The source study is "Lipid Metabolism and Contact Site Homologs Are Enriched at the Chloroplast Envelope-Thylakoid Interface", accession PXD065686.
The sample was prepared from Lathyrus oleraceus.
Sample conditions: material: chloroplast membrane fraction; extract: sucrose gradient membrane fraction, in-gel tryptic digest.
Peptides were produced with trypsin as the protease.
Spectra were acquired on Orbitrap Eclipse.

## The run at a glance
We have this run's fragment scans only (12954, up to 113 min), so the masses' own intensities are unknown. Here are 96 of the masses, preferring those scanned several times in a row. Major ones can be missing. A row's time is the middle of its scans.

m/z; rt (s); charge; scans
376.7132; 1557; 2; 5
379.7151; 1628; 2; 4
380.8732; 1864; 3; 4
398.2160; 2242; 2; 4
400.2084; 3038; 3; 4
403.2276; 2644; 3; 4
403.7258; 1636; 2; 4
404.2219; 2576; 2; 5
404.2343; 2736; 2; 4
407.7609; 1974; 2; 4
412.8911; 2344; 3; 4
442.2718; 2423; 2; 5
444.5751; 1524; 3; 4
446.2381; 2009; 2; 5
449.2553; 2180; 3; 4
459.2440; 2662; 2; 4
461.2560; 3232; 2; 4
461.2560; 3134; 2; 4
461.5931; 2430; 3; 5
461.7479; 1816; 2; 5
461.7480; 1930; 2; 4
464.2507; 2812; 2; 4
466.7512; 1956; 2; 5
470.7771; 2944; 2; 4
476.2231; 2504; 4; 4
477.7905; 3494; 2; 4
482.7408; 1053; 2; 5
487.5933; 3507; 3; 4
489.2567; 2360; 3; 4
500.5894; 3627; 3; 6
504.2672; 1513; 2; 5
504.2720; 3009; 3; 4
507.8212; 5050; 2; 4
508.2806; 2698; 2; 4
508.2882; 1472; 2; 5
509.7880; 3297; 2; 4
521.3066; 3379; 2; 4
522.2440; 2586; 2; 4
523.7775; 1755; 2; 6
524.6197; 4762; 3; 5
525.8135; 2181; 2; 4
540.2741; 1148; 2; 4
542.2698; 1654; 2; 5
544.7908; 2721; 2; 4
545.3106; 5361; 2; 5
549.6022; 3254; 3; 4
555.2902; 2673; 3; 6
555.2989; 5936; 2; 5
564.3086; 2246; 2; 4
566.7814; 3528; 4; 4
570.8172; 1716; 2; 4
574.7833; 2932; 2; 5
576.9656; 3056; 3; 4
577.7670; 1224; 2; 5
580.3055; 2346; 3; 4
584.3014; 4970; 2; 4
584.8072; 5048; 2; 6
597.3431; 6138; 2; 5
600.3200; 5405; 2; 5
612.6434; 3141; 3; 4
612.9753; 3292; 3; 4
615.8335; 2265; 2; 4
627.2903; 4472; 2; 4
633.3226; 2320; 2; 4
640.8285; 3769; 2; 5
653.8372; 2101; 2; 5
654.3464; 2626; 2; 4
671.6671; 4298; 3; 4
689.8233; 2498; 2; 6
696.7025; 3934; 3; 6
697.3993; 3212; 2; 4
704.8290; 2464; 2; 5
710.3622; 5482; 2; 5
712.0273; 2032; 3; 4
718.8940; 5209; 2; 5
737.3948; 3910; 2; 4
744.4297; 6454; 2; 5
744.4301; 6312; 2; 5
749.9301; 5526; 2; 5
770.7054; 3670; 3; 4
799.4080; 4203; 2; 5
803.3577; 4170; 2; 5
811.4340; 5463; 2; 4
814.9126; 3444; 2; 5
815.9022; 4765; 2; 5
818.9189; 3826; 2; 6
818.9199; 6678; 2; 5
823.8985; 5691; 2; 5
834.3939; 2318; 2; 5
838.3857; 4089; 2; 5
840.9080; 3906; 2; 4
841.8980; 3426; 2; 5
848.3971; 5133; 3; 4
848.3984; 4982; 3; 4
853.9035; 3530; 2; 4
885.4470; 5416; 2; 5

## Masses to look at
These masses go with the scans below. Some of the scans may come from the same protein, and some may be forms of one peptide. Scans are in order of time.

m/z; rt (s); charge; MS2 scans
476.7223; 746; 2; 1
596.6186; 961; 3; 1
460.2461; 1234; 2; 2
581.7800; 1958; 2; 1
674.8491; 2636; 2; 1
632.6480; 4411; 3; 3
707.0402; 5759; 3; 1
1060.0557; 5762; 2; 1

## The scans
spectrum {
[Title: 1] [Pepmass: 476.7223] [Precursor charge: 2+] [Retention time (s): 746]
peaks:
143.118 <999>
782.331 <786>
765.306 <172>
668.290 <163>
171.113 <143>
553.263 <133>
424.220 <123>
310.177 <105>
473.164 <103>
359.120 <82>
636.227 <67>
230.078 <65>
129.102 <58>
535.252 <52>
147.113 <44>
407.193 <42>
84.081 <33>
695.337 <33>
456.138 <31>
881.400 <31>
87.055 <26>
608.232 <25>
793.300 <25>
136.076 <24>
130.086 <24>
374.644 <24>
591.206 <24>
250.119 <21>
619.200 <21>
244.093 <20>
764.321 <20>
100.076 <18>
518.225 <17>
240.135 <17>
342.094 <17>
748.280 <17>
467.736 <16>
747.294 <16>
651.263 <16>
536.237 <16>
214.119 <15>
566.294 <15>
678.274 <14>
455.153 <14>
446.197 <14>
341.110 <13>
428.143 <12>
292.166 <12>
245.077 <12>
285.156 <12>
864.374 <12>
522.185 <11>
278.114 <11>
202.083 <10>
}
Best match: AVNDENYK, probability 99%
From: ABC transporter B member 28 (KIW84_013051, A0A9D5GX69)
Peaks accounted for: {"84.081": "imm K-NH3", "87.055": "imm N", "129.102": "y(1)-H2O", "130.086": "y(1)-NH3", "136.076": "imm Y", "143.118": "a(2)", "147.113": "y(1)", "171.113": "b(2)", "202.083": "int. ND-CO", "214.119": "int. VN", "230.078": "int. ND", "244.093": "int. EN", "245.077": "int. DE", "250.119": "int. NY-CO", "278.114": "int. NY", "285.156": "b(3)", "292.166": "y(2)-H2O", "310.177": "y(2)", "341.110": "int. NDE-H2O", "359.120": "int. NDE", "407.193": "y(3)-NH3", "424.220": "y(3)", "473.164": "int. NDEN", "522.185": "int. DENY", "535.252": "y(4)-H2O", "536.237": "y(4)-NH3", "553.263": "y(4)", "651.263": "y(5)-NH3", "668.290": "y(5)", "764.321": "y(6)-H2O", "765.306": "y(6)-NH3", "782.331": "y(6)", "864.374": "y(7)-NH3", "881.400": "y(7)"}

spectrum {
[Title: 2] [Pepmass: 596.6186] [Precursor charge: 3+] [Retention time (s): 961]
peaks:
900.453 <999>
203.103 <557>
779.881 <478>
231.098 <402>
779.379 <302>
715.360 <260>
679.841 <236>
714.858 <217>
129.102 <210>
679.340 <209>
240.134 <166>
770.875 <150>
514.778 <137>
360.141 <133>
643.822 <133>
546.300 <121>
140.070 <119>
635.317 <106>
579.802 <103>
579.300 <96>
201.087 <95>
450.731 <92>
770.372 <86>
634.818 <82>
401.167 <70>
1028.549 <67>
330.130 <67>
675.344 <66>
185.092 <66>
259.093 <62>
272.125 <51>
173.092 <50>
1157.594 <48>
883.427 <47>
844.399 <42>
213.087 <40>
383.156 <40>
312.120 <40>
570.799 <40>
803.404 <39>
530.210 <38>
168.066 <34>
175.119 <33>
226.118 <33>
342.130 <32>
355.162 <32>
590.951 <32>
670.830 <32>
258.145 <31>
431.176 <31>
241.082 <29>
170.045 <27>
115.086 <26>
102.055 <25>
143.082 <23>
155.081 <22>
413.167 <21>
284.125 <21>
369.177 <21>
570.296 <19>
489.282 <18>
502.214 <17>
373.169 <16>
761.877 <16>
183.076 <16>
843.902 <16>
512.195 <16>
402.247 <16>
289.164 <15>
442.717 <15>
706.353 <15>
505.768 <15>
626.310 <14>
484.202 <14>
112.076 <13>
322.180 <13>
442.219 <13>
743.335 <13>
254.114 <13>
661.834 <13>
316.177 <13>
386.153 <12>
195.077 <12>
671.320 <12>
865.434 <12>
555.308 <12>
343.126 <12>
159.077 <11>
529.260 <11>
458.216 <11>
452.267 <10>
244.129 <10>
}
Best match: TEEAAEEKPQEGSINR, probability 99%
From: Remorin (KIW84_065390, A0A9D4WFA4)
Peaks accounted for: {"102.055": "imm E", "115.086": "int. AA-CO", "143.082": "int. AA", "173.092": "int. EA-CO", "175.119": "y(1)", "183.076": "int. EA-H2O", "201.087": "int. EA", "203.103": "a(2)", "213.087": "b(2)-H2O", "226.118": "int. PQ", "231.098": "b(2)", "240.134": "int. EK-H2O", "241.082": "int. EE-H2O", "254.114": "int. EAA-H2O", "258.145": "int. EK", "259.093": "int. EE", "272.125": "int. EAA", "289.164": "y(2)", "312.120": "int. EEA-H2O", "330.130": "int. EEA", "342.130": "b(3)-H2O", "355.162": "int. PQE", "360.141": "b(3)", "401.167": "int. EEAA", "402.247": "y(3)", "413.167": "b(4)-H2O", "431.176": "b(4)", "442.219": "y(8)-NH3^2", "442.717": "y(8)-NH3^2 M+1", "450.731": "y(8)^2", "484.202": "b(5)-H2O", "489.282": "y(4)", "502.214": "b(5)", "505.768": "y(9)-H2O^2", "514.778": "y(9)^2", "546.300": "y(5)", "570.296": "y(10)-H2O^2", "579.300": "y(10)^2", "579.802": "y(10)^2 M+1", "634.818": "y(11)-H2O^2", "635.317": "y(11)-H2O^2 M+1", "643.822": "y(11)^2", "670.830": "y(12)-NH3^2", "675.344": "y(6)", "679.340": "y(12)^2", "679.841": "y(12)^2 M+1", "714.858": "y(13)^2", "715.360": "y(13)^2 M+1", "770.372": "y(14)-H2O^2", "770.875": "y(14)-H2O^2 M+1", "779.379": "y(14)^2", "779.881": "y(14)^2 M+1", "803.404": "y(7)", "843.902": "y(15)^2", "883.427": "y(8)-NH3", "900.453": "y(8)", "1028.549": "y(9)", "1157.594": "y(10)"}

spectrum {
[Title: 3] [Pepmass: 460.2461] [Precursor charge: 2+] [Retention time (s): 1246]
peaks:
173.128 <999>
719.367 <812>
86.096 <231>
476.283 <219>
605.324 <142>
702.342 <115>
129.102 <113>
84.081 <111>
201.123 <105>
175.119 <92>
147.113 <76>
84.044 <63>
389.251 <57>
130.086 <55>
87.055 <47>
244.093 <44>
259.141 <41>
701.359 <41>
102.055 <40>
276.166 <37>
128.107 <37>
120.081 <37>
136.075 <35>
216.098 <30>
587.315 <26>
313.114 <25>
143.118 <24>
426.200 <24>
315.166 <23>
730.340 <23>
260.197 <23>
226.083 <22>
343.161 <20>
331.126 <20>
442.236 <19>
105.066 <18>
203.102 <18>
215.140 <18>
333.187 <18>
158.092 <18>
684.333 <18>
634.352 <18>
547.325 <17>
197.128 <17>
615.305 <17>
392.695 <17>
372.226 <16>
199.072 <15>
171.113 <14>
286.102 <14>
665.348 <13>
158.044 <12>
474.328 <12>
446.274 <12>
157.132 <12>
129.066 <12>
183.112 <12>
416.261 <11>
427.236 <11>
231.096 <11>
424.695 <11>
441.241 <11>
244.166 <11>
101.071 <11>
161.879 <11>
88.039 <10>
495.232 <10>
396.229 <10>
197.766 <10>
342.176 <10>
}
Best match: SINESLTR, probability 99%
From: ABC transporter B member 28 (KIW84_013051, A0A9D5GX69)
Peaks accounted for: {"84.044": "imm E-H2O", "86.096": "imm L/I", "87.055": "imm N", "102.055": "imm E", "158.092": "y(1)-NH3", "173.128": "a(2)", "175.119": "y(1)", "183.112": "b(2)-H2O", "197.128": "int. LT-H2O", "201.123": "b(2)", "215.140": "int. LT", "216.098": "int. NE-CO", "226.083": "int. NE-H2O", "244.093": "int. NE", "259.141": "y(2)-NH3", "276.166": "y(2)", "313.114": "int. NES-H2O", "315.166": "b(3)", "331.126": "int. NES", "372.226": "y(3)-NH3", "389.251": "y(3)", "426.200": "b(4)-H2O", "476.283": "y(4)", "587.315": "y(5)-H2O", "605.324": "y(5)", "701.359": "y(6)-H2O", "702.342": "y(6)-NH3", "719.367": "y(6)"}

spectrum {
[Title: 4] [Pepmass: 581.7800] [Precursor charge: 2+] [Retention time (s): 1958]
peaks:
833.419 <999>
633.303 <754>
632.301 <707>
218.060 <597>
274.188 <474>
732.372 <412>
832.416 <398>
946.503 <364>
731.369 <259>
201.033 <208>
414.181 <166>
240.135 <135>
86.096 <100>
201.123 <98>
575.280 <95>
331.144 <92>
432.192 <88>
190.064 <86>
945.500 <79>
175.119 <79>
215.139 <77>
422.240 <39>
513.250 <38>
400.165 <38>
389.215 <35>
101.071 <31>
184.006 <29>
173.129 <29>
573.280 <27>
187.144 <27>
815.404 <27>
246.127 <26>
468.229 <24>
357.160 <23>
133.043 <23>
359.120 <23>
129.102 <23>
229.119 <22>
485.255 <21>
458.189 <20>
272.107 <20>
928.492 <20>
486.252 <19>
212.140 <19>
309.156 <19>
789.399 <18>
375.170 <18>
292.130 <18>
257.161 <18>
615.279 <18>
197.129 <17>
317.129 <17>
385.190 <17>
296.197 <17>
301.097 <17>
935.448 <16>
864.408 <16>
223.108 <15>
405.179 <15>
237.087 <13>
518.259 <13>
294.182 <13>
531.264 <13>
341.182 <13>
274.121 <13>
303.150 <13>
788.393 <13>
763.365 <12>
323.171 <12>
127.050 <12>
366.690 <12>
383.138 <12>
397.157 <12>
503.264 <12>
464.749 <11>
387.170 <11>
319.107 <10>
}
Best match: GC(+57.02)ITVGGEDVR, probability 99%
From: ABC transporter B member 28 (KIW84_013051, A0A9D5GX69)
Peaks accounted for: {"86.096": "imm L/I", "133.043": "imm C(cam)", "173.129": "int. TV-CO", "175.119": "y(1)", "187.144": "int. IT-CO", "190.064": "a(2)", "197.129": "int. IT-H2O", "201.123": "int. TV", "215.139": "int. IT", "218.060": "b(2)", "246.127": "int. C(+57.02)I-CO", "257.161": "y(2)-NH3", "274.121": "int. C(+57.02)I", "274.188": "y(2)", "303.150": "a(3)", "331.144": "b(3)", "357.160": "int. C(+57.02)IT-H2O", "359.120": "int. GGED", "375.170": "int. C(+57.02)IT", "389.215": "y(3)", "414.181": "b(4)-H2O", "432.192": "b(4)", "503.264": "a(5)", "513.250": "b(5)-H2O", "518.259": "y(4)", "531.264": "b(5)", "575.280": "y(5)", "615.279": "y(6)-NH3", "632.301": "y(6)", "731.369": "y(7)", "832.416": "y(8)", "945.500": "y(9)"}

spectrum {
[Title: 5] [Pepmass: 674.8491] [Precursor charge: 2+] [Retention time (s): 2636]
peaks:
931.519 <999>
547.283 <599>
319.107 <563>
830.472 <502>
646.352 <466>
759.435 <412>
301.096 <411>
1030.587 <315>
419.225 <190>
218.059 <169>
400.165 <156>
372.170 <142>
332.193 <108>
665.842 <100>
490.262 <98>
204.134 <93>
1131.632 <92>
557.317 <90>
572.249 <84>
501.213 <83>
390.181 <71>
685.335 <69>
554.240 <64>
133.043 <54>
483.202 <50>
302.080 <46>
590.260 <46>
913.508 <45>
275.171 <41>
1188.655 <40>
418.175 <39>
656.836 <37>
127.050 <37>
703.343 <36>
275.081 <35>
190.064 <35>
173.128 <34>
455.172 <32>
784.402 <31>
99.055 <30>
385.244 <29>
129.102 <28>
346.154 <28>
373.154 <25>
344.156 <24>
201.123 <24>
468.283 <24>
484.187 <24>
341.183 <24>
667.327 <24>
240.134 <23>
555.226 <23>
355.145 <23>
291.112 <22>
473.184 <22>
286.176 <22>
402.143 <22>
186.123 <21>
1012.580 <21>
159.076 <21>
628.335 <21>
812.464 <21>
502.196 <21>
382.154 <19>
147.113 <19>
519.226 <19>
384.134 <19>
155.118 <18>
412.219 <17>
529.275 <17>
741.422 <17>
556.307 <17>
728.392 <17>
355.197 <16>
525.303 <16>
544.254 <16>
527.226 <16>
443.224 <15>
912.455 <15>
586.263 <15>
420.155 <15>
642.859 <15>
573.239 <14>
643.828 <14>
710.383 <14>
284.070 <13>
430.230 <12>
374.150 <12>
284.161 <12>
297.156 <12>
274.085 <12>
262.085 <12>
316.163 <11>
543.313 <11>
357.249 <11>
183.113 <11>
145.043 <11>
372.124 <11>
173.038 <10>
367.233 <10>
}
Best match: C(+57.02)GTVTALVGASGAGK, probability 99%
From: ABC transporter B member 28 (KIW84_013051, A0A9D5GX69)
Peaks accounted for: {"129.102": "y(1)-H2O", "133.043": "a(1)", "147.113": "y(1)", "159.076": "int. GT", "173.128": "int. TV-CO", "183.113": "int. TV-H2O", "186.123": "y(2)-H2O", "190.064": "a(2)", "201.123": "int. TV", "204.134": "y(2)", "218.059": "b(2)", "275.171": "y(3)", "286.176": "int. TAL", "291.112": "a(3)", "301.096": "b(3)-H2O", "319.107": "b(3)", "332.193": "y(4)", "385.244": "int. VTAL", "390.181": "a(4)", "400.165": "b(4)-H2O", "418.175": "b(4)", "419.225": "y(5)", "490.262": "y(6)", "501.213": "b(5)-H2O", "519.226": "b(5)", "529.275": "y(7)-H2O", "547.283": "y(7)", "557.317": "y(13)-H2O^2", "572.249": "b(6)-H2O", "590.260": "b(6)", "628.335": "y(8)-H2O", "646.352": "y(8)", "665.842": "p-H2O^2", "685.335": "b(7)-H2O", "703.343": "b(7)", "741.422": "y(9)-H2O", "759.435": "y(9)", "784.402": "b(8)-H2O", "812.464": "y(10)-H2O", "830.472": "y(10)", "912.455": "b(10)-H2O", "913.508": "y(11)-H2O", "931.519": "y(11)", "1012.580": "y(12)-H2O", "1030.587": "y(12)", "1131.632": "y(13)", "1188.655": "y(14)"}

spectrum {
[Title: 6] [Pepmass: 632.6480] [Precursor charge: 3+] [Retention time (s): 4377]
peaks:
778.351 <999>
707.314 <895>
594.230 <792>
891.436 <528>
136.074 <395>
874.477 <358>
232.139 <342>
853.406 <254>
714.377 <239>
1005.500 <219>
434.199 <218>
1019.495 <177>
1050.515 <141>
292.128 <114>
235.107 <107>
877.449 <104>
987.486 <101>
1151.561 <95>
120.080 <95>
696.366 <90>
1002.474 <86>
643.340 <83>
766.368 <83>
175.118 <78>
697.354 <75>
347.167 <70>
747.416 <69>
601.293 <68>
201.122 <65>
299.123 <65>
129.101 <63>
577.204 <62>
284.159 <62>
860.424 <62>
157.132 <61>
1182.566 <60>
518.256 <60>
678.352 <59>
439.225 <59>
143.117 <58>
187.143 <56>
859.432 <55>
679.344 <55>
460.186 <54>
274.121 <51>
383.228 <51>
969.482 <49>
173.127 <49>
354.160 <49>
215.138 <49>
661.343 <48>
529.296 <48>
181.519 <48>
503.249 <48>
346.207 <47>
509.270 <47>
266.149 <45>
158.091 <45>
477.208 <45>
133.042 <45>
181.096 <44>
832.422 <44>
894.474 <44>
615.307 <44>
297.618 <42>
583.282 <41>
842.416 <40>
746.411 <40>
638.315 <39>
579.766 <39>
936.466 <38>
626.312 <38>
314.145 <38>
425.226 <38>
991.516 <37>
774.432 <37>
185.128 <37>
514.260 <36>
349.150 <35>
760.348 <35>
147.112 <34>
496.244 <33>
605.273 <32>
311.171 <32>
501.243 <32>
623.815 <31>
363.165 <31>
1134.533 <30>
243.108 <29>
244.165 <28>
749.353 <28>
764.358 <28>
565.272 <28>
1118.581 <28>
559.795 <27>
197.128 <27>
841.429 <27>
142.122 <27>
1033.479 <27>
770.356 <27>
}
Best match: LSTVQNAYQIALC(+57.02)SDGR, probability 99%
From: ABC transporter B member 28 (KIW84_013051, A0A9D5GX69)
Peaks accounted for: {"133.042": "imm C(cam)", "136.074": "imm Y", "157.132": "int. IA-CO", "158.091": "y(1)-NH3", "173.127": "a(2)", "175.118": "y(1)", "185.128": "int. IA", "201.122": "b(2)", "232.139": "y(2)", "235.107": "int. AY", "243.108": "int. QN", "274.121": "int. LC(+57.02)", "284.159": "b(3)-H2O", "292.128": "int. YQ", "297.618": "y(5)^2", "314.145": "int. QNA", "347.167": "y(3)", "349.150": "int. NAY", "354.160": "y(6)^2", "363.165": "int. AYQ", "383.228": "b(4)-H2O", "434.199": "y(4)", "477.208": "int. QNAY", "501.243": "y(9)-H2O^2", "529.296": "b(5)", "577.204": "y(5)-NH3", "594.230": "y(5)", "626.312": "b(6)-NH3", "643.340": "b(6)", "696.366": "b(7)-H2O", "697.354": "b(7)-NH3", "707.314": "y(6)", "714.377": "b(7)", "760.348": "y(7)-H2O", "778.351": "y(7)", "859.432": "b(8)-H2O", "860.424": "b(8)-NH3", "877.449": "b(8)", "891.436": "y(8)", "987.486": "b(9)-H2O", "1002.474": "y(9)-NH3", "1005.500": "b(9)", "1019.495": "y(9)", "1118.581": "b(10)", "1182.566": "y(10)"}

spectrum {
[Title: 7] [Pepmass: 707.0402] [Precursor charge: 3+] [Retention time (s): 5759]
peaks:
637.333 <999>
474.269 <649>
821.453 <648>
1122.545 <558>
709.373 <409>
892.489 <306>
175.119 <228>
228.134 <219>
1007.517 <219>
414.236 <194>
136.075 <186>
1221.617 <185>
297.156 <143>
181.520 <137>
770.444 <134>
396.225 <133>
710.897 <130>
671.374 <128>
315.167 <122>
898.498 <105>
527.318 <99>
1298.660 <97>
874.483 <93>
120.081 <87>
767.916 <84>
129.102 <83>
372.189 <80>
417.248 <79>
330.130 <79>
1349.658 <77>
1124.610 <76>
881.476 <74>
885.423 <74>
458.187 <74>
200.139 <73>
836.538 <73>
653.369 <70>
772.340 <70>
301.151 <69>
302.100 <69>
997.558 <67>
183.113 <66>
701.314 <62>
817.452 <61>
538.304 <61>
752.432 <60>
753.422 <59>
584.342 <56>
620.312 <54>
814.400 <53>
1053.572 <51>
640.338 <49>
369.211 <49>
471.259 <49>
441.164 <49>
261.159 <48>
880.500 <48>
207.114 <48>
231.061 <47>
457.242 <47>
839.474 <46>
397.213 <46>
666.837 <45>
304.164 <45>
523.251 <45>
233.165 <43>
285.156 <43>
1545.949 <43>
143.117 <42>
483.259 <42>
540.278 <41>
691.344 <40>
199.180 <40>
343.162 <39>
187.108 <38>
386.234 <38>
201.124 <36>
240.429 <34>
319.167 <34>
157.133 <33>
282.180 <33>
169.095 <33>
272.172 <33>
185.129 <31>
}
Best match: INSVLSGVQVDDALAYGLER, probability 99%
From: ABC transporter B member 28 (KIW84_013051, A0A9D5GX69)
Peaks accounted for: {"136.075": "imm Y", "157.133": "int. AL-CO", "175.119": "y(1)", "183.113": "int. LS-H2O", "185.129": "int. AL", "187.108": "int. SV", "200.139": "a(2)", "201.124": "int. LS", "228.134": "b(2)", "231.061": "int. DD", "285.156": "int. GVQ", "297.156": "b(3)-H2O", "301.151": "int. NSV", "302.100": "int. DDA", "304.164": "y(2)", "315.167": "b(3)", "319.167": "y(5)^2", "330.130": "int. VDD", "343.162": "int. QVD", "372.189": "int. SGVQ", "396.225": "b(4)-H2O", "397.213": "b(4)-NH3", "414.236": "b(4)", "417.248": "y(3)", "457.242": "y(4)-NH3", "458.187": "int. QVDD", "474.269": "y(4)", "527.318": "b(5)", "637.333": "y(5)", "653.369": "b(7)-H2O", "671.374": "b(7)", "691.344": "y(6)-NH3", "752.432": "b(8)-H2O", "753.422": "b(8)-NH3", "770.444": "b(8)", "821.453": "y(7)", "874.483": "y(8)-H2O", "881.476": "b(9)-NH3", "892.489": "y(8)", "898.498": "b(9)", "1007.517": "y(9)", "1122.545": "y(10)", "1221.617": "y(11)", "1298.660": "b(13)"}

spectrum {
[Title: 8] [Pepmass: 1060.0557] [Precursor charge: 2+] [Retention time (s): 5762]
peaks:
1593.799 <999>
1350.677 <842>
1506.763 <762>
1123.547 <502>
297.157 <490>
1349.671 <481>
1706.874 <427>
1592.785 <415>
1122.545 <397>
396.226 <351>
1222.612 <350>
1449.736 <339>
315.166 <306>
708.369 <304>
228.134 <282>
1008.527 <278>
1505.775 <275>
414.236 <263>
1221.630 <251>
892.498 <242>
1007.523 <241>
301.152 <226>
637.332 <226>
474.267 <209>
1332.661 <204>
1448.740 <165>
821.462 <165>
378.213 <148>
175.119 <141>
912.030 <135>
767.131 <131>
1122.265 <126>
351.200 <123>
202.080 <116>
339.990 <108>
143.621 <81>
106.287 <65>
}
Same neutral mass as scan 7, in a different charge state and at about the same time. The peaks in common include scan 7's y(1), y(4), y(5), y(7), y(8), y(9), y(10) and y(11).
Best match: INSVLSGVQVDDALAYGLER, probability 99%
From: ABC transporter B member 28 (KIW84_013051, A0A9D5GX69)
Peaks accounted for: {"175.119": "y(1)", "228.134": "b(2)", "297.157": "b(3)-H2O", "301.152": "int. NSV", "315.166": "b(3)", "396.226": "b(4)-H2O", "414.236": "b(4)", "474.267": "y(4)", "637.332": "y(5)", "708.369": "y(6)", "821.462": "y(7)", "892.498": "y(8)", "1007.523": "y(9)", "1008.527": "y(9) M+1", "1122.545": "y(10)", "1123.547": "y(10) M+1", "1221.630": "y(11)", "1332.661": "y(12)-NH3", "1349.671": "y(12)", "1448.740": "y(13)", "1505.775": "y(14)", "1592.785": "y(15)"}

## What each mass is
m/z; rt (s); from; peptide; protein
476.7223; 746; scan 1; AVNDENYK; ABC transporter B member 28 (A0A9D5GX69)
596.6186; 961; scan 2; TEEAAEEKPQEGSINR; Remorin (A0A9D4WFA4)
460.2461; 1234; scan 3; SINESLTR; ABC transporter B member 28 (A0A9D5GX69)
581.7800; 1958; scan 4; GC(+57.02)ITVGGEDVR; ABC transporter B member 28 (A0A9D5GX69)
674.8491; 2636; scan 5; C(+57.02)GTVTALVGASGAGK; ABC transporter B member 28 (A0A9D5GX69)
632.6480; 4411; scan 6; LSTVQNAYQIALC(+57.02)SDGR; ABC transporter B member 28 (A0A9D5GX69)
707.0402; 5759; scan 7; INSVLSGVQVDDALAYGLER; ABC transporter B member 28 (A0A9D5GX69)
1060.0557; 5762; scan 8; INSVLSGVQVDDALAYGLER; ABC transporter B member 28 (A0A9D5GX69)

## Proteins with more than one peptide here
- Scans 1, 3, 4, 5, 6, 7 and 8: 6 peptides of ABC transporter B member 28 (KIW84_013051, A0A9D5GX69). These scans cover residues 334-341, 403-422, 428-435, 499-513, 529-539 and 671-687 of its 716 residues.